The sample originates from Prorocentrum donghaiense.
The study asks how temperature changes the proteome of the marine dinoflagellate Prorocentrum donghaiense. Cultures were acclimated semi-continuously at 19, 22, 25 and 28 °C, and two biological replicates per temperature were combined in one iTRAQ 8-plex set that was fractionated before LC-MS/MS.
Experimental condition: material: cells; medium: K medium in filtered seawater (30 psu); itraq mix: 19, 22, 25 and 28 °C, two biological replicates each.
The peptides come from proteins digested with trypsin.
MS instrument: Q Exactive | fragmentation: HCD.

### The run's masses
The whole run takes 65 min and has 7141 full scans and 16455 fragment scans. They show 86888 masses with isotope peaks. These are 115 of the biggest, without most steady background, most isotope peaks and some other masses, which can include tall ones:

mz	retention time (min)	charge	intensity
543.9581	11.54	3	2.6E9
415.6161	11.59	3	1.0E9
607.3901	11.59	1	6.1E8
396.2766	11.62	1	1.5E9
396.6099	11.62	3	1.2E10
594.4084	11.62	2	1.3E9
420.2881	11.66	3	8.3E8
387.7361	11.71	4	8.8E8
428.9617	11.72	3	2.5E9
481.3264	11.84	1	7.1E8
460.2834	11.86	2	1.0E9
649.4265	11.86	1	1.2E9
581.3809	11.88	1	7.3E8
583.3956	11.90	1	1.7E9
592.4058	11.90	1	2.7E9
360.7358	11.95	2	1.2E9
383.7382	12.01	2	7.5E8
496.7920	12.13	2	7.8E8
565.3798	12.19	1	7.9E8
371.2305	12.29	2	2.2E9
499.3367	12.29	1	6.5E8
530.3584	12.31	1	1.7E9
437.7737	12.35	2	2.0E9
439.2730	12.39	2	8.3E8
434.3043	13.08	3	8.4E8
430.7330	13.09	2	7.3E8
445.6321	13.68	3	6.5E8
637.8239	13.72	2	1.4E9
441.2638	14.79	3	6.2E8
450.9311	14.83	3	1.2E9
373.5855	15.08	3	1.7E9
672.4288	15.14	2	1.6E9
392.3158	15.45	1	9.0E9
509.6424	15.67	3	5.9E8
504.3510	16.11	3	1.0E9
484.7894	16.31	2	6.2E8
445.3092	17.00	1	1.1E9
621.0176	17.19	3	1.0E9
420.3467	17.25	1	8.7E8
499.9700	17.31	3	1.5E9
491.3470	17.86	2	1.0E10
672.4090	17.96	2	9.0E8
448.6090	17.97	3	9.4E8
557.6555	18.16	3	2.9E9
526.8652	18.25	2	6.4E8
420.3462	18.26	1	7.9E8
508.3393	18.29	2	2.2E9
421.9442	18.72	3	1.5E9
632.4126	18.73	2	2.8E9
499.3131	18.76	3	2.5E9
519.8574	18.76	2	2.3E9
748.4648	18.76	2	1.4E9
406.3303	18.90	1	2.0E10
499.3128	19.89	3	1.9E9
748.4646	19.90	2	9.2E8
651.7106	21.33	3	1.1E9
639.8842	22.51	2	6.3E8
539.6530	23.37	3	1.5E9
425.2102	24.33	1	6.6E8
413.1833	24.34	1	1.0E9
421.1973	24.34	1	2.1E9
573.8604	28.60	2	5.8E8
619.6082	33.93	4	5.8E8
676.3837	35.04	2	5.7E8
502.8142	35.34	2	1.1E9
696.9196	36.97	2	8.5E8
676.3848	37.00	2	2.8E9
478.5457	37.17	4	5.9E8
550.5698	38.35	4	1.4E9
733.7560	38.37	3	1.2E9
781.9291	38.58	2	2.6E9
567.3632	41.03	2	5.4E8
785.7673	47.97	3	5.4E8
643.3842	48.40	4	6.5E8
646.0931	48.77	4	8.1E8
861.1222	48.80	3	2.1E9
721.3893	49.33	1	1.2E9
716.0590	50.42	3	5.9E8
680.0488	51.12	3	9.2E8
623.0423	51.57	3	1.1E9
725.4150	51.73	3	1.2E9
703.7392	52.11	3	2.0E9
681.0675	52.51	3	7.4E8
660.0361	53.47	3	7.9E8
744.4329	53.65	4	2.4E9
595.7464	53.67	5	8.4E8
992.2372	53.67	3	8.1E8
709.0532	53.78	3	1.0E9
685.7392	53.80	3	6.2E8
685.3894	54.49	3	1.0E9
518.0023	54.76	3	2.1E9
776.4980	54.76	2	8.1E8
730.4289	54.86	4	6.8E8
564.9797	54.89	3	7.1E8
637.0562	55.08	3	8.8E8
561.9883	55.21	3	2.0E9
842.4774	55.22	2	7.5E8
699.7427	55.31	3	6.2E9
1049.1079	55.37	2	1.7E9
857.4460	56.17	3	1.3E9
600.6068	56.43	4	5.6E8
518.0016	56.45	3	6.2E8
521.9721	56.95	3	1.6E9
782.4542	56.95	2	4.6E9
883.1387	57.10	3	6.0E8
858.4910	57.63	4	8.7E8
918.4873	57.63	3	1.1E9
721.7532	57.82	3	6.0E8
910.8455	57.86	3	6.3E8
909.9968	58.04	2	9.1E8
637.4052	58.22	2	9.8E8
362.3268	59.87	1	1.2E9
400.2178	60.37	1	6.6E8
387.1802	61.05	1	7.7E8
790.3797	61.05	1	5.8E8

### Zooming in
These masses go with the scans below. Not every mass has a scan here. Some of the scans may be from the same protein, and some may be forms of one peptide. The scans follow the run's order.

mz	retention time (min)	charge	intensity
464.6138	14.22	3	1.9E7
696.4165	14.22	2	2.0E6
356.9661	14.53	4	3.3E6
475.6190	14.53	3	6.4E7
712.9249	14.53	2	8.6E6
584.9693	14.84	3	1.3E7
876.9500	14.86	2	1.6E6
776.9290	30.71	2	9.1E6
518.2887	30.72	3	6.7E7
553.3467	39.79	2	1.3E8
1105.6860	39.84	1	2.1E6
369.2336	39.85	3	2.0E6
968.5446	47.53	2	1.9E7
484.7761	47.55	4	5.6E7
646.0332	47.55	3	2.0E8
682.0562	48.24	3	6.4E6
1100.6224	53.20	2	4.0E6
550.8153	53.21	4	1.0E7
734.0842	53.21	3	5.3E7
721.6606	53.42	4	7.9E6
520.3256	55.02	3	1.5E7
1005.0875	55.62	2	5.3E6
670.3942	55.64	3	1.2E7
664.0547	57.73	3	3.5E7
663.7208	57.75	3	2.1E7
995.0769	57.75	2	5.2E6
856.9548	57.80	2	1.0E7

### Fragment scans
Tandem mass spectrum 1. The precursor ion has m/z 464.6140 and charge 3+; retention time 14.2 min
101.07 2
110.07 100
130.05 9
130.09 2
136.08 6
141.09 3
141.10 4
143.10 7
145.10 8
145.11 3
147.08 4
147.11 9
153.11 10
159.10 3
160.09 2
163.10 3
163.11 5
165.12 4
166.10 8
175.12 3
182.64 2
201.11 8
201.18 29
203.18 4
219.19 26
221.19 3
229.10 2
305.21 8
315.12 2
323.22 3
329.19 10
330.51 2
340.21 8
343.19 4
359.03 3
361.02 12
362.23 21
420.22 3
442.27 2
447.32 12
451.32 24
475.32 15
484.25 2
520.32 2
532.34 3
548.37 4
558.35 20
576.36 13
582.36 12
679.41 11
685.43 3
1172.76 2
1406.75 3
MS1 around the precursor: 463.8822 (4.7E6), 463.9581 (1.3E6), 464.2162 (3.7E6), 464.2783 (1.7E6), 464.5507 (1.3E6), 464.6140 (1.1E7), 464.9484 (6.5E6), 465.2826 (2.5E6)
Peptide call: [iTRAQ8plex]-GLTHPMK[iTRAQ8plex] - strong, 95%
Ions assigned:
m/z 451.32: y1 +K[iTRAQ8plex]
m/z 582.36: y2 +M
m/z 679.41: y3 +P
m/z 340.21: y3^2+
m/z 362.23: b1 +[iTRAQ8plex]-G
m/z 475.32: b2 +L
m/z 576.36: b3 +T
m/z 558.35: b3-H2O
m/z 447.32: a2
m/z 548.37: a3
m/z 201.11: PM-CO internal
m/z 229.10: PM internal
m/z 110.07: H immonium
m/z 305.21: intact tag

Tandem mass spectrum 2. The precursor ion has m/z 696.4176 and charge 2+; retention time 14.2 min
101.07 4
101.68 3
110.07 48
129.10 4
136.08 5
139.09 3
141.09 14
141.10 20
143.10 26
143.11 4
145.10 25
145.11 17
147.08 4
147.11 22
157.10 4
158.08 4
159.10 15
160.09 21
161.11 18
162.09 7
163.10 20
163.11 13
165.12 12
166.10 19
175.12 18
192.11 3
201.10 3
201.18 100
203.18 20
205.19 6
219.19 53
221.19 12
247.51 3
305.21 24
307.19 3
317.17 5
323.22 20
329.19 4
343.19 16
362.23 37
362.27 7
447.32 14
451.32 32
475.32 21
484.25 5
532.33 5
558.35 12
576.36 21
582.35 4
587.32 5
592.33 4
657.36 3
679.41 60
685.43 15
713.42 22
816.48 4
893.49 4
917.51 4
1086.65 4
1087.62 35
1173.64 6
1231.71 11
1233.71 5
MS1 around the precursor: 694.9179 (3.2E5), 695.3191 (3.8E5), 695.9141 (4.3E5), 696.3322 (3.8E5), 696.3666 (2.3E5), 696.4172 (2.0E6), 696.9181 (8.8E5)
Same neutral mass as scan 1, at another charge and at about the same time. Recurring here: scan 1's b1, b2, b3, y1, y2 and y3.
Peptide call: [iTRAQ8plex]-GLTHPMK[iTRAQ8plex] - very strong, 99%
Ions assigned:
m/z 451.32: y1 +K[iTRAQ8plex]
m/z 582.35: y2 +M
m/z 679.41: y3 +P
m/z 816.48: y4 +H
m/z 917.51: y5 +T
m/z 362.23: b1 +[iTRAQ8plex]-G
m/z 475.32: b2 +L
m/z 576.36: b3 +T
m/z 713.42: b4 +H
m/z 558.35: b3-H2O
m/z 447.32: a2
m/z 685.43: a4
m/z 110.07: H immonium

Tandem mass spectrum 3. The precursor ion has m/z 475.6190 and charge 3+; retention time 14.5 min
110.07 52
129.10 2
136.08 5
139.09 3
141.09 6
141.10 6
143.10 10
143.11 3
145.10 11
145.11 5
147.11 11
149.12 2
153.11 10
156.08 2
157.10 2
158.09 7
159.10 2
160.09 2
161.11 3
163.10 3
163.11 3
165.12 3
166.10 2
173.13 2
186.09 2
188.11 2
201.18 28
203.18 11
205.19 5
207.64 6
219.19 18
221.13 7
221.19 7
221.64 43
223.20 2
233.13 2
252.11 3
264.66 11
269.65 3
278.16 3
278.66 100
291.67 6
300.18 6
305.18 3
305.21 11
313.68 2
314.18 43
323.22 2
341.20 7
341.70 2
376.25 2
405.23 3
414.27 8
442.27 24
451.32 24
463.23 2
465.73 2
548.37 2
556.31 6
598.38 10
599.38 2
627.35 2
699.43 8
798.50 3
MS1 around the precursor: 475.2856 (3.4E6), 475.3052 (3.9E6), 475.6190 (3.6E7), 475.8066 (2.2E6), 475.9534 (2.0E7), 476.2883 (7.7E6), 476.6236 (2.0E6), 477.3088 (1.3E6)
Peptide call: [iTRAQ8plex]-HNAVTFK[iTRAQ8plex] - strong, 95%
Ions assigned:
m/z 451.32: y1 +K[iTRAQ8plex]
m/z 598.38: y2 +F
m/z 699.43: y3 +T
m/z 798.50: y4 +V
m/z 442.27: b1 +[iTRAQ8plex]-H
m/z 221.64: b1^2+
m/z 556.31: b2 +N
m/z 278.66: b2^2+
m/z 627.35: b3 +A
m/z 314.18: b3^2+
m/z 269.65: b2-H2O^2+
m/z 305.18: b3-H2O^2+
m/z 405.23: b5-H2O^2+
m/z 414.27: a1
m/z 158.09: NA-CO internal
m/z 186.09: NA internal
m/z 110.07: H immonium
m/z 305.21: intact tag

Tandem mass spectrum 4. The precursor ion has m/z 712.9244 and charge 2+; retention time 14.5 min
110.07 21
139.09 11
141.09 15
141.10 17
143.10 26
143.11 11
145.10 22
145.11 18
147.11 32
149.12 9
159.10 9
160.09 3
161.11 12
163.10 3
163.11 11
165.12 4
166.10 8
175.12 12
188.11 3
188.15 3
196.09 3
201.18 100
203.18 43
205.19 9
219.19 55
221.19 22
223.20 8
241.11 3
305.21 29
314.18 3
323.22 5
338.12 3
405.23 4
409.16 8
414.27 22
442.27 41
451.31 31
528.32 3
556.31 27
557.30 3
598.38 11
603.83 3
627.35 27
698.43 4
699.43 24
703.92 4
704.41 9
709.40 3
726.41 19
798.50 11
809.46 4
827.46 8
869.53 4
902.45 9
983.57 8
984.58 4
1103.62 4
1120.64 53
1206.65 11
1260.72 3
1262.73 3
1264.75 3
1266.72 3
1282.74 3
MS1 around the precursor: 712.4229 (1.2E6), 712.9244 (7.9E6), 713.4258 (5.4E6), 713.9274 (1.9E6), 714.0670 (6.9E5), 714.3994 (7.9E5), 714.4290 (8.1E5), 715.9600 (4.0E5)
The same neutral mass as scan 3, at another charge and at about the same time. The peaks in common include that scan's b1, b2, b3, y1, y2, y3 and y4.
Peptide call: [iTRAQ8plex]-HNAVTFK[iTRAQ8plex] - very strong, 99%
Ions assigned:
m/z 451.31: y1 +K[iTRAQ8plex]
m/z 598.38: y2 +F
m/z 699.43: y3 +T
m/z 798.50: y4 +V
m/z 869.53: y5 +A
m/z 983.57: y6 +N
m/z 442.27: b1 +[iTRAQ8plex]-H
m/z 556.31: b2 +N
m/z 627.35: b3 +A
m/z 726.41: b4 +V
m/z 827.46: b5 +T
m/z 809.46: b5-H2O
m/z 405.23: b5-H2O^2+
m/z 414.27: a1
m/z 528.32: a2
m/z 703.92: prec-H2O^2+
m/z 704.41: prec-NH3^2+
m/z 110.07: H immonium
m/z 305.21: intact tag

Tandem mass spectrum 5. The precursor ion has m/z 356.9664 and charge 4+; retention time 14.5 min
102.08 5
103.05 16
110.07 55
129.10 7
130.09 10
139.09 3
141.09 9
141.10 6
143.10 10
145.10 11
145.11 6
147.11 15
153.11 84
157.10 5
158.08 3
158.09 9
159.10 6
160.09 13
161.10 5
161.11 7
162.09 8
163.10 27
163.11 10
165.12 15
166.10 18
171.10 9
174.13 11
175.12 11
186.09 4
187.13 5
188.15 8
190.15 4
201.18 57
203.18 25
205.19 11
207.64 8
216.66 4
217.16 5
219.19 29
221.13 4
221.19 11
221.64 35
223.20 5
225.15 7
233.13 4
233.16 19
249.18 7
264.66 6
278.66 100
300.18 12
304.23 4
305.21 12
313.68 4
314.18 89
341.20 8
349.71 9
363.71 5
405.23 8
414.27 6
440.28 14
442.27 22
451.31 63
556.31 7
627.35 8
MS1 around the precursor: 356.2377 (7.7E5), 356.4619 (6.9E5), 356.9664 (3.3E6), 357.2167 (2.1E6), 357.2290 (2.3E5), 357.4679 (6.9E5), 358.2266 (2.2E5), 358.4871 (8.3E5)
Same neutral mass as scan 3, at another charge and at about the same time. Shared peaks include that scan's b1, b1^2+, b2, b2^2+, b3, b3^2+ and y1.
Peptide call: [iTRAQ8plex]-HNAVTFK[iTRAQ8plex] - strong, 85%
Ions assigned:
m/z 451.31: y1 +K[iTRAQ8plex]
m/z 442.27: b1 +[iTRAQ8plex]-H
m/z 221.64: b1^2+
m/z 556.31: b2 +N
m/z 278.66: b2^2+
m/z 627.35: b3 +A
m/z 314.18: b3^2+
m/z 363.71: b4^2+ +V
m/z 405.23: b5-H2O^2+
m/z 414.27: a1
m/z 110.07: H immonium
m/z 305.21: intact tag

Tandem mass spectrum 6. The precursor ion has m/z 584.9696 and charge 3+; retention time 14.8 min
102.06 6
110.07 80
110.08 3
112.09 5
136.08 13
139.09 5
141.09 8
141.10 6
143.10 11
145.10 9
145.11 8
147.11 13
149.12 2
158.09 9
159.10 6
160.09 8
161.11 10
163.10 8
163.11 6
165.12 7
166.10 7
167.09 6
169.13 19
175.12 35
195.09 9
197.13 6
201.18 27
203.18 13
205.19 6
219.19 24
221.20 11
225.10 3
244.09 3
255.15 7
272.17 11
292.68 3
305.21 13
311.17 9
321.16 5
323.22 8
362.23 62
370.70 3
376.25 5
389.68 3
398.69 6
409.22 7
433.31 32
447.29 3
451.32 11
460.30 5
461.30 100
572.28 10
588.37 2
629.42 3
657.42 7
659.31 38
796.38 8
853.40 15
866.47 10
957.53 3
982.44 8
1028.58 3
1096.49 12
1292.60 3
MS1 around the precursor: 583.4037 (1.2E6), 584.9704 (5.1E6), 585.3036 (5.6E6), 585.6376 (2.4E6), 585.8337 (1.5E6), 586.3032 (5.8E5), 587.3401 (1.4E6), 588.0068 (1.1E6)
Peptide call: [iTRAQ8plex]-GVPVNEGHSYAYR - very strong, 99%
Ions assigned:
m/z 175.12: y1 +R
m/z 409.22: y3 +AY
m/z 572.28: y4 +Y
m/z 659.31: y5 +S
m/z 796.38: y6 +H
m/z 398.69: y6^2+
m/z 853.40: y7 +G
m/z 982.44: y8 +E
m/z 1096.49: y9 +N
m/z 1292.60: y11 +PV
m/z 362.23: b1 +[iTRAQ8plex]-G
m/z 461.30: b2 +V
m/z 657.42: b4 +PV
m/z 957.53: b7 +NEG
m/z 158.09: y1-NH3
m/z 321.16: y2-NH3
m/z 389.68: y6-H2O^2+
m/z 433.31: a2
m/z 629.42: a4
m/z 167.09: GH-CO internal
m/z 169.13: VP-CO internal
m/z 195.09: GH internal
m/z 197.13: VP internal
m/z 225.10: HS internal
m/z 244.09: NE internal
m/z 311.17: PVN internal
m/z 102.06: E immonium
m/z 110.07: H immonium
m/z 112.09: R-NH3 immonium
m/z 136.08: Y immonium
m/z 305.21: intact tag

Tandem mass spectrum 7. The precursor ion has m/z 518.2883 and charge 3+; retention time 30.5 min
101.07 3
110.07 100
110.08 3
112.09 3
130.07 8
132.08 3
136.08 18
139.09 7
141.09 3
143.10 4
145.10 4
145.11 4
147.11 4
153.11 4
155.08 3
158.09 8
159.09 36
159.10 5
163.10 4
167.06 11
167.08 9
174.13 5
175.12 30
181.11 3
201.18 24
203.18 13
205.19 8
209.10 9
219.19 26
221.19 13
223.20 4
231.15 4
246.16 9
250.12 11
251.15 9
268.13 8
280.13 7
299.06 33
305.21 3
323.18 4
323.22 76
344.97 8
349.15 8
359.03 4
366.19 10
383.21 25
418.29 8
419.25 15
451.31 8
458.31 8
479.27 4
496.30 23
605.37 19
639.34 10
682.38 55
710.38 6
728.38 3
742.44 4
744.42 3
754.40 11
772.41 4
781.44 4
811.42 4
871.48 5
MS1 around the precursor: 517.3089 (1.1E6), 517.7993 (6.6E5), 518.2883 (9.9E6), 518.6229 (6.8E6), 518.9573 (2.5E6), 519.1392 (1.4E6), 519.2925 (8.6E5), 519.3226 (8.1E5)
Peptide call: [iTRAQ8plex]-NYGATHFIIGR - very strong, 99%
Ions assigned:
m/z 175.12: y1 +R
m/z 458.31: y4 +IIG
m/z 605.37: y5 +F
m/z 742.44: y6 +H
m/z 419.25: b1 +[iTRAQ8plex]-N
m/z 639.34: b3 +YG
m/z 710.38: b4 +A
m/z 811.42: b5 +T
m/z 158.09: y1-NH3
m/z 682.38: a4
m/z 110.07: H immonium
m/z 112.09: R-NH3 immonium
m/z 136.08: Y immonium
m/z 305.21: intact tag

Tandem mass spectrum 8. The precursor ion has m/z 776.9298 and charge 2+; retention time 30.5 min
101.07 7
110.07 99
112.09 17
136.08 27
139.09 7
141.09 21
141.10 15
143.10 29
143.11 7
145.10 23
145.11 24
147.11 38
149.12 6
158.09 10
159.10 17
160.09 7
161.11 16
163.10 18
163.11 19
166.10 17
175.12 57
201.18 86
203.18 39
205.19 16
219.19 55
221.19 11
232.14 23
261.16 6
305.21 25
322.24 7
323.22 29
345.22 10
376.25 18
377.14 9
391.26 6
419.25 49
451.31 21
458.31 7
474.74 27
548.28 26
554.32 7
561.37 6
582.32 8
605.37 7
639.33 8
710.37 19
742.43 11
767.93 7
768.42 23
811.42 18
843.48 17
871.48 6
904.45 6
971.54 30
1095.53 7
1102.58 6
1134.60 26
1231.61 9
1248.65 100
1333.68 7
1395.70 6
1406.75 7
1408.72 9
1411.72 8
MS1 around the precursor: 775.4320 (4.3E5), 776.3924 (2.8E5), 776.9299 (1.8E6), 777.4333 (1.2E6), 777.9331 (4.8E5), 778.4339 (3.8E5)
The same neutral mass as scan 7, at another charge and at about the same time. Shared peaks include that scan's b1, b3, b4, b5, y1, y4, y5 and y6.
Peptide call: [iTRAQ8plex]-NYGATHFIIGR - very strong, 99%
Ions assigned:
m/z 175.12: y1 +R
m/z 232.14: y2 +G
m/z 345.22: y3 +I
m/z 458.31: y4 +I
m/z 605.37: y5 +F
m/z 742.43: y6 +H
m/z 843.48: y7 +T
m/z 971.54: y9 +GA
m/z 1134.60: y10 +Y
m/z 419.25: b1 +[iTRAQ8plex]-N
m/z 582.32: b2 +Y
m/z 639.33: b3 +G
m/z 710.37: b4 +A
m/z 811.42: b5 +T
m/z 474.74: b6^2+ +H
m/z 548.28: b7^2+ +F
m/z 158.09: y1-NH3
m/z 391.26: a1
m/z 554.32: a2
m/z 768.42: prec-NH3^2+
m/z 261.16: FI internal
m/z 110.07: H immonium
m/z 112.09: R-NH3 immonium
m/z 136.08: Y immonium
m/z 305.21: intact tag

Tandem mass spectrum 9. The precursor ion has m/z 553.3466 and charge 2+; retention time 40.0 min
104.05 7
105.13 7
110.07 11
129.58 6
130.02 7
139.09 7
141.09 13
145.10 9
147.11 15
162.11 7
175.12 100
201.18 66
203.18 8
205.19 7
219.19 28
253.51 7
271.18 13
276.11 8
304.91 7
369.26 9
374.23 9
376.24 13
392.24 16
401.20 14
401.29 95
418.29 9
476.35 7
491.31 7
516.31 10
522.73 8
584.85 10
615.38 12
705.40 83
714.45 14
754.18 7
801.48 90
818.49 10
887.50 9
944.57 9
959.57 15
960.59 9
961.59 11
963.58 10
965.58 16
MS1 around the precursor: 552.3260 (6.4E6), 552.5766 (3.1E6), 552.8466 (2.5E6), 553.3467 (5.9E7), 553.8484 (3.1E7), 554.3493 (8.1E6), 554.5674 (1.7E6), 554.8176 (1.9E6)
Peptide call: [iTRAQ8plex]-SVVDILR - strong, 90%
Ions assigned:
m/z 175.12: y1 +R
m/z 401.29: y3 +IL
m/z 516.31: y4 +D
m/z 615.38: y5 +V
m/z 714.45: y6 +V
m/z 392.24: b1 +[iTRAQ8plex]-S
m/z 491.31: b2 +V
m/z 705.40: b4 +VD
m/z 818.49: b5 +I
m/z 271.18: y2-NH3

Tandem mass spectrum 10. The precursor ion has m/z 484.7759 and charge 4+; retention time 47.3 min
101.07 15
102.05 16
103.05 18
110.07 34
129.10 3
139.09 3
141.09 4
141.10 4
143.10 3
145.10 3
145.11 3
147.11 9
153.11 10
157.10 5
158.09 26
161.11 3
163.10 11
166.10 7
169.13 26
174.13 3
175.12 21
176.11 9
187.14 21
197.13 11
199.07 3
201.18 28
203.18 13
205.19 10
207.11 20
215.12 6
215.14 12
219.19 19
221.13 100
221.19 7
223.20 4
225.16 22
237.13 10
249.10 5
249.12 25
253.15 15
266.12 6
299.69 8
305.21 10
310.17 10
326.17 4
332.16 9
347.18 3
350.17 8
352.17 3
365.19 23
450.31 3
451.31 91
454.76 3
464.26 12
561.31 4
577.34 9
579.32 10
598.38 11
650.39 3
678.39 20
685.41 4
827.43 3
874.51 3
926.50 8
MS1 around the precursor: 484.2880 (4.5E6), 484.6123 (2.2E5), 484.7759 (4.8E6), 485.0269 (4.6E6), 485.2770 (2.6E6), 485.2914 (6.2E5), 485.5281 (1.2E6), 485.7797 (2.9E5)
Peptide call: TFTLVQHVPVESFK[iTRAQ8plex] - very strong, 99%
Ions assigned:
m/z 451.31: y1 +K[iTRAQ8plex]
m/z 598.38: y2 +F
m/z 299.69: y2^2+
m/z 685.41: y3 +S
m/z 249.12: b2 +TF
m/z 350.17: b3 +T
m/z 827.43: b7
m/z 926.50: b8 +V
m/z 332.16: b3-H2O
m/z 454.76: b8-H2O^2+
m/z 221.13: a2
m/z 326.17: PVE internal
m/z 365.19: VQH internal
m/z 464.26: VQHV internal
m/z 101.07: Q immonium
m/z 102.05: E immonium
m/z 110.07: H immonium
m/z 305.21: intact tag

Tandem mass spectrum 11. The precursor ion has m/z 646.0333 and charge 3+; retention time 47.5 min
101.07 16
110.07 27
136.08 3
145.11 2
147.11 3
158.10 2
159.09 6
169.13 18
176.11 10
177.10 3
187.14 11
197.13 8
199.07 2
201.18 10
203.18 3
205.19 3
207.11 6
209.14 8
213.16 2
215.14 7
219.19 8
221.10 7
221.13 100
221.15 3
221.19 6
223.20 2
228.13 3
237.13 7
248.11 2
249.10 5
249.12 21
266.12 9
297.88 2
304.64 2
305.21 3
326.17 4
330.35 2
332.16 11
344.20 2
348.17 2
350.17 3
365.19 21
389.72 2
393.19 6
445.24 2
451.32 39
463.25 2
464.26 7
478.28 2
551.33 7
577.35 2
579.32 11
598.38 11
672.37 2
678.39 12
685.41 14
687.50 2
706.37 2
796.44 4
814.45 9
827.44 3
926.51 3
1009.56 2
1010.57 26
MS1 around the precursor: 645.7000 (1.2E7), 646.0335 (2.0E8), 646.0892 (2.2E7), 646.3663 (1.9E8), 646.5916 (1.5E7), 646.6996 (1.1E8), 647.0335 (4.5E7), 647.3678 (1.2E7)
Same neutral mass as scan 10, at another charge and at about the same time. Shared peaks include scan 10's b2, b3, b7, b8, y1, y2 and y3.
Peptide call: TFTLVQHVPVESFK[iTRAQ8plex] - very strong, 99%
Ions assigned:
m/z 451.32: y1 +K[iTRAQ8plex]
m/z 598.38: y2 +F
m/z 685.41: y3 +S
m/z 814.45: y4 +E
m/z 1010.57: y6 +PV
m/z 249.12: b2 +TF
m/z 350.17: b3 +T
m/z 463.25: b4 +L
m/z 827.44: b7 +VQH
m/z 926.51: b8 +V
m/z 796.44: y4-H2O
m/z 332.16: b3-H2O
m/z 445.24: b4-H2O
m/z 672.37: b6-H2O
m/z 221.13: a2
m/z 169.13: VP-CO internal
m/z 187.14: TL-CO internal
m/z 197.13: VP internal
m/z 209.14: HV-CO internal
m/z 213.16: LV internal
m/z 215.14: TL internal
m/z 228.13: VQ internal
m/z 237.13: HV internal
m/z 266.12: QH internal
m/z 326.17: PVE internal
m/z 365.19: VQH internal
m/z 464.26: VQHV internal
m/z 478.28: LVQH internal
m/z 101.07: Q immonium
m/z 110.07: H immonium

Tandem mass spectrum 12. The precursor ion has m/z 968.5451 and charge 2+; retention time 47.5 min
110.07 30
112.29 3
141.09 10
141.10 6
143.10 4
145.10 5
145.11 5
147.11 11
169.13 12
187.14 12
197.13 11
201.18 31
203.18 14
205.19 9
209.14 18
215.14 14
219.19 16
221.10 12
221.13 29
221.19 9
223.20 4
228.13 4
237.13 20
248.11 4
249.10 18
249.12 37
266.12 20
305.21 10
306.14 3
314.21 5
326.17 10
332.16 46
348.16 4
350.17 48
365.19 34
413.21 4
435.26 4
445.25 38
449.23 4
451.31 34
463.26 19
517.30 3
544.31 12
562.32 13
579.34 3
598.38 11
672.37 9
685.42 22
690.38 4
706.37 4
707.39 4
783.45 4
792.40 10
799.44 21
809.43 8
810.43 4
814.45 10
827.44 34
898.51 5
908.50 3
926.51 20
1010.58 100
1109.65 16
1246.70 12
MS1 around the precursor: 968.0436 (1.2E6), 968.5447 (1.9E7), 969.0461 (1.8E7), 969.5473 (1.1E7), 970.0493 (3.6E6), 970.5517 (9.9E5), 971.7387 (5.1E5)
The same neutral mass as scan 10, in a different charge state and at about the same time. Shared peaks include that scan's b2, b3, b7, b8, y1, y2 and y3.
Peptide call: TFTLVQHVPVESFK[iTRAQ8plex] - very strong, 99%
Ions assigned:
m/z 451.31: y1 +K[iTRAQ8plex]
m/z 598.38: y2 +F
m/z 685.42: y3 +S
m/z 814.45: y4 +E
m/z 1010.58: y6 +PV
m/z 1109.65: y7 +V
m/z 1246.70: y8 +H
m/z 249.12: b2 +TF
m/z 350.17: b3 +T
m/z 463.26: b4 +L
m/z 562.32: b5 +V
m/z 690.38: b6 +Q
m/z 827.44: b7 +H
m/z 926.51: b8 +V
m/z 332.16: b3-H2O
m/z 445.25: b4-H2O
m/z 544.31: b5-H2O
m/z 672.37: b6-H2O
m/z 809.43: b7-H2O
m/z 810.43: b7-NH3
m/z 908.50: b8-H2O
m/z 221.13: a2
m/z 435.26: a4
m/z 799.44: a7
m/z 898.51: a8
m/z 169.13: VP-CO internal
m/z 187.14: TL-CO internal
m/z 197.13: VP internal
m/z 209.14: HV-CO internal
m/z 215.14: TL internal
m/z 228.13: VQ internal
m/z 237.13: HV internal
m/z 266.12: QH internal
m/z 314.21: TLV internal
m/z 326.17: PVE internal
m/z 365.19: VQH internal
m/z 110.07: H immonium
m/z 305.21: intact tag

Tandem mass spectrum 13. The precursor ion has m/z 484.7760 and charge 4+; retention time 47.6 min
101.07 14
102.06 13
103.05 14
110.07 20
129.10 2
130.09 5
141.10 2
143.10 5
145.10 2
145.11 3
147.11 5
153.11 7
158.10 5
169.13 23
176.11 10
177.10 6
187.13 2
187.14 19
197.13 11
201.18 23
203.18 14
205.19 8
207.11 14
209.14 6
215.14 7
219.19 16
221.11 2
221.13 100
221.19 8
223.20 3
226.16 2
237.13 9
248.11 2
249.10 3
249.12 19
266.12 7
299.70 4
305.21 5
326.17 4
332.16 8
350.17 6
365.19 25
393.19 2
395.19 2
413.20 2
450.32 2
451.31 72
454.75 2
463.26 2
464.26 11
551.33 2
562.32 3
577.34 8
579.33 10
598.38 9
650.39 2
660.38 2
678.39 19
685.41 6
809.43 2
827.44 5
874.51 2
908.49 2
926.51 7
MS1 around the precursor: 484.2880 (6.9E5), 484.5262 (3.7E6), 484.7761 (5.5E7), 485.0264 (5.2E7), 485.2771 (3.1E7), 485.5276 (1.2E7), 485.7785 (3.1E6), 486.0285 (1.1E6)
The same precursor as scan 10 and at about the same time. Shared peaks include that scan's b2, b3, b7, b8, y1, y2, y2^2+ and y3.
Peptide call: TFTLVQHVPVESFK[iTRAQ8plex] - very strong, 99%
Ions assigned:
m/z 451.31: y1 +K[iTRAQ8plex]
m/z 226.16: y1^2+
m/z 598.38: y2 +F
m/z 299.70: y2^2+
m/z 685.41: y3 +S
m/z 249.12: b2 +TF
m/z 350.17: b3 +T
m/z 463.26: b4 +L
m/z 562.32: b5 +V
m/z 827.44: b7 +QH
m/z 926.51: b8 +V
m/z 332.16: b3-H2O
m/z 809.43: b7-H2O
m/z 908.49: b8-H2O
m/z 454.75: b8-H2O^2+
m/z 221.13: a2
m/z 169.13: VP-CO internal
m/z 187.14: TL-CO internal
m/z 197.13: VP internal
m/z 209.14: HV-CO internal
m/z 215.14: TL internal
m/z 237.13: HV internal
m/z 266.12: QH internal
m/z 326.17: PVE internal
m/z 365.19: VQH internal
m/z 413.20: PVES internal
m/z 464.26: VQHV internal
m/z 101.07: Q immonium
m/z 102.06: E immonium
m/z 110.07: H immonium
m/z 305.21: intact tag

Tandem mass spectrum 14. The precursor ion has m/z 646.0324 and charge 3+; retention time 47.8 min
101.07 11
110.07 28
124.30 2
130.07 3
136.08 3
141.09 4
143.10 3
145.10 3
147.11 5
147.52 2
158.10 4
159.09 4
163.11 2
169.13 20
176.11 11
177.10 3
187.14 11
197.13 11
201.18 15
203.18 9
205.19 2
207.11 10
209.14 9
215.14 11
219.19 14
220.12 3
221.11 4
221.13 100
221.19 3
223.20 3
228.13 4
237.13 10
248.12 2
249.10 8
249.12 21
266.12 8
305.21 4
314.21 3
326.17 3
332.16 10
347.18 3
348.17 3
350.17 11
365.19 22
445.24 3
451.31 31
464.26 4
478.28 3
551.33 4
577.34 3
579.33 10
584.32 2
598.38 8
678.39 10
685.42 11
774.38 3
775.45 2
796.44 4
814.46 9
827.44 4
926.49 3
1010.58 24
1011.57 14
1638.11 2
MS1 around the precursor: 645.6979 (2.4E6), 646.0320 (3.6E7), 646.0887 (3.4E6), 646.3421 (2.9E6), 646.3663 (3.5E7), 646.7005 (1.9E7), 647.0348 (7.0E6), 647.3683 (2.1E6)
The same neutral mass as scan 12, in a different charge state and at about the same time. The peaks in common include scan 12's b3, b7, b8, y1, y2, y3, y4 and y6.
Peptide call: TFTLVQHVPVESFK[iTRAQ8plex] - very strong, 99%
Ions assigned:
m/z 451.31: y1 +K[iTRAQ8plex]
m/z 598.38: y2 +F
m/z 685.42: y3 +S
m/z 814.46: y4 +E
m/z 1010.58: y6 +PV
m/z 249.12: b2 +TF
m/z 350.17: b3 +T
m/z 827.44: b7
m/z 926.49: b8 +V
m/z 796.44: y4-H2O
m/z 332.16: b3-H2O
m/z 445.24: b4-H2O
m/z 221.13: a2
m/z 169.13: VP-CO internal
m/z 187.14: TL-CO internal
m/z 197.13: VP internal
m/z 209.14: HV-CO internal
m/z 215.14: TL internal
m/z 228.13: VQ internal
m/z 237.13: HV internal
m/z 266.12: QH internal
m/z 314.21: TLV internal
m/z 326.17: PVE internal
m/z 365.19: VQH internal
m/z 464.26: VQHV internal
m/z 101.07: Q immonium
m/z 110.07: H immonium
m/z 305.21: intact tag

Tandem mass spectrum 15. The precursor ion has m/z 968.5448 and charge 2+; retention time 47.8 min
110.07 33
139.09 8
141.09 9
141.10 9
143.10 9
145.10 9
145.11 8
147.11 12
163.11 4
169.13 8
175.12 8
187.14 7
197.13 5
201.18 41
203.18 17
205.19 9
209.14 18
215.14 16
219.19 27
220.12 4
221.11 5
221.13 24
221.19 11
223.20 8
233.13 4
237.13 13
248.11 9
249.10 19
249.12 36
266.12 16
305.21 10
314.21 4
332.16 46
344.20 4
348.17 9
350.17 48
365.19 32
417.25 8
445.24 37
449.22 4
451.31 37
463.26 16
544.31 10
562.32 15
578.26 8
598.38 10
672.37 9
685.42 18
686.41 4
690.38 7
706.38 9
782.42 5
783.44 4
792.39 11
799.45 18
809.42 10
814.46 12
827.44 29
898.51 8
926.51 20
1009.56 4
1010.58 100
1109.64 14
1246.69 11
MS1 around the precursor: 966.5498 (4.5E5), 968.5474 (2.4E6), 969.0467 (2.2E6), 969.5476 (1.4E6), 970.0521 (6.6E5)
Same neutral mass as scan 13, at another charge and at about the same time. Recurring here: scan 13's b3, b4, b5, b7, b8, y1, y2 and y3.
Peptide call: TFTLVQHVPVESFK[iTRAQ8plex] - very strong, 99%
Ions assigned:
m/z 451.31: y1 +K[iTRAQ8plex]
m/z 598.38: y2 +F
m/z 685.42: y3 +S
m/z 814.46: y4 +E
m/z 1010.58: y6 +PV
m/z 1109.64: y7 +V
m/z 1246.69: y8 +H
m/z 249.12: b2 +TF
m/z 350.17: b3 +T
m/z 463.26: b4 +L
m/z 562.32: b5 +V
m/z 690.38: b6 +Q
m/z 827.44: b7 +H
m/z 926.51: b8 +V
m/z 332.16: b3-H2O
m/z 445.24: b4-H2O
m/z 544.31: b5-H2O
m/z 672.37: b6-H2O
m/z 809.42: b7-H2O
m/z 221.13: a2
m/z 799.45: a7
m/z 898.51: a8
m/z 169.13: VP-CO internal
m/z 187.14: TL-CO internal
m/z 197.13: VP internal
m/z 209.14: HV-CO internal
m/z 215.14: TL internal
m/z 237.13: HV internal
m/z 266.12: QH internal
m/z 314.21: TLV internal
m/z 365.19: VQH internal
m/z 110.07: H immonium
m/z 305.21: intact tag

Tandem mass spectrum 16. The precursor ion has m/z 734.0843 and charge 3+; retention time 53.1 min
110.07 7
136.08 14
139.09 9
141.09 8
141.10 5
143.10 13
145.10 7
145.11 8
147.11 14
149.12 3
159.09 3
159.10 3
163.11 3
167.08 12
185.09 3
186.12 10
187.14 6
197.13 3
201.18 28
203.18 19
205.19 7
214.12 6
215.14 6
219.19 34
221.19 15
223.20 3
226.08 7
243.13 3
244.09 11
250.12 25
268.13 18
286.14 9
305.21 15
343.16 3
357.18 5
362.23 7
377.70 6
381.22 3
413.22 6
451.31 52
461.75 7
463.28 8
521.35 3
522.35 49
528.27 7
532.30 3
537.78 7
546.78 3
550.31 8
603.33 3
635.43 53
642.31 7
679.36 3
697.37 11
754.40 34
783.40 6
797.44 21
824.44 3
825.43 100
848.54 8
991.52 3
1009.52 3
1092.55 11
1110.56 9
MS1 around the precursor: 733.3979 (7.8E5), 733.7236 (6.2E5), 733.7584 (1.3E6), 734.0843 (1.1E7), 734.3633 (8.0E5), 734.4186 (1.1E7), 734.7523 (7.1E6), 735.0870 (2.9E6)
Peptide call: [iTRAQ8plex]-GTSFGAPSTLENVLAK[iTRAQ8plex] - very strong, 99%
Ions assigned:
m/z 451.31: y1 +K[iTRAQ8plex]
m/z 522.35: y2 +A
m/z 635.43: y3 +L
m/z 848.54: y5 +NV
m/z 362.23: b1 +[iTRAQ8plex]-G
m/z 463.28: b2 +T
m/z 550.31: b3 +S
m/z 697.37: b4 +F
m/z 754.40: b5 +G
m/z 825.43: b6 +A
m/z 1009.52: b8 +PS
m/z 1110.56: b9 +T
m/z 532.30: b3-H2O
m/z 679.36: b4-H2O
m/z 991.52: b8-H2O
m/z 1092.55: b9-H2O
m/z 797.44: a6
m/z 167.08: PS-H2O internal
m/z 185.09: PS internal
m/z 186.12: NV-CO internal
m/z 187.14: TL-CO internal
m/z 197.13: TL-H2O internal
m/z 214.12: NV internal
m/z 215.14: TL internal
m/z 226.08: EN-H2O internal
m/z 243.13: LE internal
m/z 244.09: EN internal
m/z 268.13: PST-H2O internal
m/z 286.14: PST internal
m/z 343.16: ENV internal
m/z 357.18: LEN internal
m/z 642.31: PSTLEN internal
m/z 305.21: intact tag

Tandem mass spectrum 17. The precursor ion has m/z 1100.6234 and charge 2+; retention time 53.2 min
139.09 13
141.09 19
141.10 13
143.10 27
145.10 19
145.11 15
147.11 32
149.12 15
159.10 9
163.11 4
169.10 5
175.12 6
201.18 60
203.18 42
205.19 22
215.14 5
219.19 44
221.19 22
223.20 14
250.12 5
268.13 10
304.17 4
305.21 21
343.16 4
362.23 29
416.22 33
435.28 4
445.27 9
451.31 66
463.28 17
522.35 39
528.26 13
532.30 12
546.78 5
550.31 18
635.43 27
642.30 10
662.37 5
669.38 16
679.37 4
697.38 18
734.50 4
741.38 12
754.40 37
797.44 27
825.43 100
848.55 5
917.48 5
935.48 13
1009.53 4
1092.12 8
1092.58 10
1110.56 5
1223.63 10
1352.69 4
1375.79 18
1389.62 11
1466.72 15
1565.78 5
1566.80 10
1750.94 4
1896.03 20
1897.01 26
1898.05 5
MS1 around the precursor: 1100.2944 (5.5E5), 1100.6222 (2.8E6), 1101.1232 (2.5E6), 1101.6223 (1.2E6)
Same neutral mass as scan 16, at another charge and at about the same time. Recurring here: scan 16's b5, b6, b8, b9, y1, y2, y3 and y5.
Peptide call: [iTRAQ8plex]-GTSFGAPSTLENVLAK[iTRAQ8plex] - very strong, 99%
Ions assigned:
m/z 451.31: y1 +K[iTRAQ8plex]
m/z 522.35: y2 +A
m/z 635.43: y3 +L
m/z 734.50: y4 +V
m/z 848.55: y5 +N
m/z 1375.79: y10
m/z 362.23: b1 +[iTRAQ8plex]-G
m/z 463.28: b2 +T
m/z 550.31: b3 +S
m/z 697.38: b4 +F
m/z 754.40: b5 +G
m/z 825.43: b6 +A
m/z 1009.53: b8 +PS
m/z 1110.56: b9 +T
m/z 1352.69: b11 +LE
m/z 1466.72: b12 +N
m/z 445.27: b2-H2O
m/z 532.30: b3-H2O
m/z 679.37: b4-H2O
m/z 435.28: a2
m/z 669.38: a4
m/z 797.44: a6
m/z 141.10: AP-CO internal
m/z 169.10: AP internal
m/z 215.14: TL internal
m/z 528.26: PSTLE internal
m/z 642.30: PSTLEN internal
m/z 305.21: intact tag

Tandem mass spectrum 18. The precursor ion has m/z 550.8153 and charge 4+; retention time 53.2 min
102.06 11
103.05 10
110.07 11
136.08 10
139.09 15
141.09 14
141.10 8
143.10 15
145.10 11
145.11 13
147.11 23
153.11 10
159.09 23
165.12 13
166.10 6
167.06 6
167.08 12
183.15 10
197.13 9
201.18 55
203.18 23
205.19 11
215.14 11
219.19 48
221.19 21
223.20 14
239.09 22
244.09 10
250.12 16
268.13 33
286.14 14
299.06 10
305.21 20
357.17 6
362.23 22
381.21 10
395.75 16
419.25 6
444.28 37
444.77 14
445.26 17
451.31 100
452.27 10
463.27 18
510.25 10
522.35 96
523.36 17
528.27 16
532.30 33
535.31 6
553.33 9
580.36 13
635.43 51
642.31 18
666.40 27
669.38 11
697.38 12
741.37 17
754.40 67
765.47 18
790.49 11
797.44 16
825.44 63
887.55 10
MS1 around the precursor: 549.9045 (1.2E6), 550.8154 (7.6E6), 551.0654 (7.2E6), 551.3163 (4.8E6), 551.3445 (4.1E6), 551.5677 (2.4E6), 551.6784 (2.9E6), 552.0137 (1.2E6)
The same neutral mass as scan 17, in a different charge state and at about the same time. The peaks in common include that scan's b1, b2, b4, b5, b6, y1, y2 and y3.
Peptide call: [iTRAQ8plex]-GTSFGAPSTLENVLAK[iTRAQ8plex] - very strong, 99%
Ions assigned:
m/z 451.31: y1 +K[iTRAQ8plex]
m/z 522.35: y2 +A
m/z 635.43: y3 +L
m/z 362.23: b1 +[iTRAQ8plex]-G
m/z 463.27: b2 +T
m/z 697.38: b4 +SF
m/z 754.40: b5 +G
m/z 825.44: b6 +A
m/z 445.26: b2-H2O
m/z 532.30: b3-H2O
m/z 669.38: a4
m/z 797.44: a6
m/z 268.13: PST-H2O internal
m/z 286.14: PST internal
m/z 357.17: LEN internal
m/z 528.27: PSTLE internal
m/z 642.31: PSTLEN internal
m/z 102.06: E immonium
m/z 305.21: intact tag

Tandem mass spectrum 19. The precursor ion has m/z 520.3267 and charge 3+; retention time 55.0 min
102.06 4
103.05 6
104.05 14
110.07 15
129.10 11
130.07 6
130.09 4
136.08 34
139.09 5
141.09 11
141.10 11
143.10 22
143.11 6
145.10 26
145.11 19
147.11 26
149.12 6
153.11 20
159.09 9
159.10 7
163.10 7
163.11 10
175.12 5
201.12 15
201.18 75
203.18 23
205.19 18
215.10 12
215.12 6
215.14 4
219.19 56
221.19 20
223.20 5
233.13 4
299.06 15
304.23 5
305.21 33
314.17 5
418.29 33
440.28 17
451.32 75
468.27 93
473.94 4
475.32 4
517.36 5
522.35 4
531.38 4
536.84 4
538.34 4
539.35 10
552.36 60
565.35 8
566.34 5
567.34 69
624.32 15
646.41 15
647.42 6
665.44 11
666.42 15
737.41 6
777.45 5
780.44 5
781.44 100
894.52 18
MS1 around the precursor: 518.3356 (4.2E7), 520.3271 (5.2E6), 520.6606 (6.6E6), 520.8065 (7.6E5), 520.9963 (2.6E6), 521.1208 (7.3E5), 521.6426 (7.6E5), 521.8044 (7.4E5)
Peptide call: not identified

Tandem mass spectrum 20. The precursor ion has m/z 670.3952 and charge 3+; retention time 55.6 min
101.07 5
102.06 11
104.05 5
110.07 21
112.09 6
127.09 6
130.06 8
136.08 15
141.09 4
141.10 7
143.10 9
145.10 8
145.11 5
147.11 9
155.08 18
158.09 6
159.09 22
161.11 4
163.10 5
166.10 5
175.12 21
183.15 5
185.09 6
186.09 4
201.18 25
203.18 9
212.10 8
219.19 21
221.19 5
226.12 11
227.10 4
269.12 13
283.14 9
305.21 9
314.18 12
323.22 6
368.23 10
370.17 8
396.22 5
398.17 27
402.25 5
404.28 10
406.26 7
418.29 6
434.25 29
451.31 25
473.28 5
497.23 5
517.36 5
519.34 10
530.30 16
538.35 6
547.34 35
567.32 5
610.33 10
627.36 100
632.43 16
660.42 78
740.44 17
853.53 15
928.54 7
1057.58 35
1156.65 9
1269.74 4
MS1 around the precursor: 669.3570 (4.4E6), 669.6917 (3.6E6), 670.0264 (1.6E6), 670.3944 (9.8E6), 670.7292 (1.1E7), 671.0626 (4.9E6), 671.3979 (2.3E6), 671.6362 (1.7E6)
Peptide call: [iTRAQ8plex]-ELLPGGGEVLLPGAGLGR - very strong, 99%
Ions assigned:
m/z 175.12: y1 +R
m/z 402.25: y4 +GLG
m/z 473.28: y5 +A
m/z 530.30: y6 +G
m/z 627.36: y7 +P
m/z 314.18: y7^2+
m/z 740.44: y8 +L
m/z 853.53: y9 +L
m/z 434.25: b1 +[iTRAQ8plex]-E
m/z 547.34: b2 +L
m/z 660.42: b3 +L
m/z 928.54: b7
m/z 1057.58: b8 +E
m/z 1156.65: b9 +V
m/z 1269.74: b10 +L
m/z 158.09: y1-NH3
m/z 610.33: y7-NH3
m/z 406.26: a1
m/z 519.34: a2
m/z 632.43: a3
m/z 127.09: PG-CO internal
m/z 155.08: PG internal
m/z 186.09: GAG internal
m/z 212.10: PGG internal
m/z 226.12: PGA internal
m/z 269.12: PGGG internal
m/z 283.14: PGAG internal
m/z 396.22: PGAGL internal
m/z 398.17: PGGGE internal
m/z 497.23: PGGGEV internal
m/z 102.06: E immonium
m/z 112.09: R-NH3 immonium

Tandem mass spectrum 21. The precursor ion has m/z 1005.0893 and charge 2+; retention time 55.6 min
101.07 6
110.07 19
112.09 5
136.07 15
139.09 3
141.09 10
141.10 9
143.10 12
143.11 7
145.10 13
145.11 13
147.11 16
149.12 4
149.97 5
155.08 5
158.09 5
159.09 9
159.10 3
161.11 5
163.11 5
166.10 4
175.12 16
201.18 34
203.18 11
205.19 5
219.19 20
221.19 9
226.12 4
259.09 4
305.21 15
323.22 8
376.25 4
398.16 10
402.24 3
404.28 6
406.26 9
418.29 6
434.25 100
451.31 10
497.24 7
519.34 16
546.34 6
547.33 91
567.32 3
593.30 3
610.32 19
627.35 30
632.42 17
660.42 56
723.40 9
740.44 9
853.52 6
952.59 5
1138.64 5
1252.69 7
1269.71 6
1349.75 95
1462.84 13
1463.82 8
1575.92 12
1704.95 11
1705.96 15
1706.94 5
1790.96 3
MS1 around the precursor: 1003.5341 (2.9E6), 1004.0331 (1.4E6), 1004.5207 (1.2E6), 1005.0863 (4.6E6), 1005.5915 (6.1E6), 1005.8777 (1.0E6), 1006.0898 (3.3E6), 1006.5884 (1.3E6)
The same neutral mass as scan 20, at another charge and at about the same time. Recurring here: scan 20's b2, b3, b10, y1, y4, y7, y8 and y9.
Peptide call: [iTRAQ8plex]-ELLPGGGEVLLPGAGLGR - very strong, 99%
Ions assigned:
m/z 175.12: y1 +R
m/z 402.24: y4 +GLG
m/z 627.35: y7 +PGA
m/z 740.44: y8 +L
m/z 853.52: y9 +L
m/z 952.59: y10 +V
m/z 1138.64: y12 +GE
m/z 1252.69: y14 +GG
m/z 1349.75: y15 +P
m/z 1462.84: y16 +L
m/z 1575.92: y17 +L
m/z 434.25: b1 +[iTRAQ8plex]-E
m/z 547.33: b2 +L
m/z 660.42: b3 +L
m/z 1269.71: b10
m/z 158.09: y1-NH3
m/z 610.32: y7-NH3
m/z 723.40: y16-NH3^2+
m/z 406.26: a1
m/z 519.34: a2
m/z 632.42: a3
m/z 155.08: PG internal
m/z 398.16: PGGGE internal
m/z 497.24: PGGGEV internal
m/z 112.09: R-NH3 immonium
m/z 305.21: intact tag

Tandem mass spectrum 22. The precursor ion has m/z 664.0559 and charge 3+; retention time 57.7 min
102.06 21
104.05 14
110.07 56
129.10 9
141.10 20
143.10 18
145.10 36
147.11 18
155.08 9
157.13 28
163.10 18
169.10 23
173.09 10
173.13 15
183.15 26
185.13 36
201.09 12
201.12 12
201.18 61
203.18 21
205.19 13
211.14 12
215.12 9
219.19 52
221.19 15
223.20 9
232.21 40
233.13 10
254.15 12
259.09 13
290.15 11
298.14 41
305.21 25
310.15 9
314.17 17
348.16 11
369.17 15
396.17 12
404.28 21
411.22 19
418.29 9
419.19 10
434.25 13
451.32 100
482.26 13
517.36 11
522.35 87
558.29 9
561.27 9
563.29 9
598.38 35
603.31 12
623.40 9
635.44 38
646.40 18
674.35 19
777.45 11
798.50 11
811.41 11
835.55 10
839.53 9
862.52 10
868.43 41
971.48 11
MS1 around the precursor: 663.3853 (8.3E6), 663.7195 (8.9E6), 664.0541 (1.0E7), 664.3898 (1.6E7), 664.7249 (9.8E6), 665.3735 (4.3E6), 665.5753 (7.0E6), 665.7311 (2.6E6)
Peptide call: [iTRAQ8plex]-EETFGPILSIFK[iTRAQ8plex] as its M+1 isotope - strong, 95%
Ions assigned:
m/z 451.32: y1 +K[iTRAQ8plex]
m/z 598.38: y2 +F
m/z 798.50: y4 +SI
m/z 434.25: b1 +[iTRAQ8plex]-E
m/z 563.29: b2 +E
m/z 811.41: b4 +TF
m/z 868.43: b5 +G
m/z 102.06: E immonium
m/z 305.21: intact tag

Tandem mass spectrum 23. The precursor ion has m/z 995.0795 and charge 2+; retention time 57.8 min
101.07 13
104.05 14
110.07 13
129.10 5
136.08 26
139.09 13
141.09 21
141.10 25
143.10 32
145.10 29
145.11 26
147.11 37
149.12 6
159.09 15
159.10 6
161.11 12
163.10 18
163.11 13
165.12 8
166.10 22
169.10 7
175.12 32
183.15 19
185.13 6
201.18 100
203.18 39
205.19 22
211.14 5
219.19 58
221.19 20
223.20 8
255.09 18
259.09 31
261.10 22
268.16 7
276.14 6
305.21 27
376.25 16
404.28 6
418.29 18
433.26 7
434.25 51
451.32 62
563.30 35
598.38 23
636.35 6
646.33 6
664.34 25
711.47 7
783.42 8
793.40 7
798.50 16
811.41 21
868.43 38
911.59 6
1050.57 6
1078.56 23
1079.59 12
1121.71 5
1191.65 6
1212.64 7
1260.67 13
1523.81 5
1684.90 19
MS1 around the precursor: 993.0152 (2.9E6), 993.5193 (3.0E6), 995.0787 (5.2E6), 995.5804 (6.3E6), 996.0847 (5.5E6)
Peptide call: [iTRAQ8plex]-EETFGPILSIFK[iTRAQ8plex] - very strong, 99%
Ions assigned:
m/z 451.32: y1 +K[iTRAQ8plex]
m/z 598.38: y2 +F
m/z 711.47: y3 +I
m/z 798.50: y4 +S
m/z 911.59: y5 +L
m/z 1121.71: y7 +PI
m/z 434.25: b1 +[iTRAQ8plex]-E
m/z 563.30: b2 +E
m/z 664.34: b3 +T
m/z 811.41: b4 +F
m/z 868.43: b5 +G
m/z 1078.56: b7 +PI
m/z 1191.65: b8 +L
m/z 646.33: b3-H2O
m/z 793.40: b4-H2O
m/z 1260.67: b9-H2O
m/z 636.35: a3
m/z 1050.57: a7
m/z 268.16: GPI internal
m/z 305.21: intact tag

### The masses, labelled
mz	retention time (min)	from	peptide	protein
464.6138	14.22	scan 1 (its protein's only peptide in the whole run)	[iTRAQ8plex]-GLTHPMK[iTRAQ8plex]	Opine dehydrogenase domain-containing protein (A0ABN9QYK9) (rests on one peptide)
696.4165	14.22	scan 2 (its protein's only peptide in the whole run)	[iTRAQ8plex]-GLTHPMK[iTRAQ8plex]	Opine dehydrogenase domain-containing protein (A0ABN9QYK9) (rests on one peptide)
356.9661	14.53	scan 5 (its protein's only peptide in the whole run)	[iTRAQ8plex]-HNAVTFK[iTRAQ8plex]	Uncharacterized protein (A0ABN9PS39) (rests on one peptide)
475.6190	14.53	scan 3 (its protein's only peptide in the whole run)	[iTRAQ8plex]-HNAVTFK[iTRAQ8plex]	Uncharacterized protein (A0ABN9PS39) (rests on one peptide)
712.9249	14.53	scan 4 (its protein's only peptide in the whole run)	[iTRAQ8plex]-HNAVTFK[iTRAQ8plex]	Uncharacterized protein (A0ABN9PS39) (rests on one peptide)
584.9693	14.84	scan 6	[iTRAQ8plex]-GVPVNEGHSYAYR	sulfate adenylyltransferase (A0ABN9UVL7)
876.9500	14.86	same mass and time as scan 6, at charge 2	[iTRAQ8plex]-GVPVNEGHSYAYR	sulfate adenylyltransferase (A0ABN9UVL7)
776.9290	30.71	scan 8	[iTRAQ8plex]-NYGATHFIIGR	sulfate adenylyltransferase (A0ABN9UVL7)
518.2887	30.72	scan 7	[iTRAQ8plex]-NYGATHFIIGR	sulfate adenylyltransferase (A0ABN9UVL7)
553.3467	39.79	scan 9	[iTRAQ8plex]-SVVDILR	sulfate adenylyltransferase (A0ABN9UVL7)
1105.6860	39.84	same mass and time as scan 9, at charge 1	[iTRAQ8plex]-SVVDILR	sulfate adenylyltransferase (A0ABN9UVL7)
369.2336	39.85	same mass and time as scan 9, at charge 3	[iTRAQ8plex]-SVVDILR	sulfate adenylyltransferase (A0ABN9UVL7)
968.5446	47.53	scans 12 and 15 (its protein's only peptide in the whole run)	TFTLVQHVPVESFK[iTRAQ8plex]	60S ribosomal protein L31 (A0ABN9RAM5) (rests on one peptide)
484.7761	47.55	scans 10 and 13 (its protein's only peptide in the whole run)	TFTLVQHVPVESFK[iTRAQ8plex]	60S ribosomal protein L31 (A0ABN9RAM5) (rests on one peptide)
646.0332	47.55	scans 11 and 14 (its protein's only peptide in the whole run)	TFTLVQHVPVESFK[iTRAQ8plex]	60S ribosomal protein L31 (A0ABN9RAM5) (rests on one peptide)
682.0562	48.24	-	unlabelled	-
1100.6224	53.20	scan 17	[iTRAQ8plex]-GTSFGAPSTLENVLAK[iTRAQ8plex]	glutamate-1-semialdehyde 2,1-aminomutase (A0ABN9QQ86)
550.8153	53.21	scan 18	[iTRAQ8plex]-GTSFGAPSTLENVLAK[iTRAQ8plex]	glutamate-1-semialdehyde 2,1-aminomutase (A0ABN9QQ86)
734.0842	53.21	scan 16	[iTRAQ8plex]-GTSFGAPSTLENVLAK[iTRAQ8plex]	glutamate-1-semialdehyde 2,1-aminomutase (A0ABN9QQ86)
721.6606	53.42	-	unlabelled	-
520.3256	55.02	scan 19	unlabelled	-
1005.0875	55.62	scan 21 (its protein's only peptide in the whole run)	[iTRAQ8plex]-ELLPGGGEVLLPGAGLGR	carnosine N-methyltransferase (A0ABN9RLF1) (rests on one peptide)
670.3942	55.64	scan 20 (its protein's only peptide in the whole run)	[iTRAQ8plex]-ELLPGGGEVLLPGAGLGR	carnosine N-methyltransferase (A0ABN9RLF1) (rests on one peptide)
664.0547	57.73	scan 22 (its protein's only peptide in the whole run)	[iTRAQ8plex]-EETFGPILSIFK[iTRAQ8plex] as its M+1 isotope	Aldehyde dehydrogenase domain-containing protein (A0ABN9TZK6) (rests on one peptide)
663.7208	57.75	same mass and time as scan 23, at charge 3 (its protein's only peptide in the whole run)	[iTRAQ8plex]-EETFGPILSIFK[iTRAQ8plex]	Aldehyde dehydrogenase domain-containing protein (A0ABN9TZK6) (rests on one peptide)
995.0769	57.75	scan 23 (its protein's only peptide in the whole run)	[iTRAQ8plex]-EETFGPILSIFK[iTRAQ8plex]	Aldehyde dehydrogenase domain-containing protein (A0ABN9TZK6) (rests on one peptide)
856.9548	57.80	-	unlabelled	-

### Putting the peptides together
- Scans 6, 7, 8 and 9: 3 peptides of sulfate adenylyltransferase (PCOR1329_LOCUS52058, A0ABN9UVL7, Prorocentrum cordatum). These scans cover residues 203-215, 572-582 and 671-677 of its 685 residues.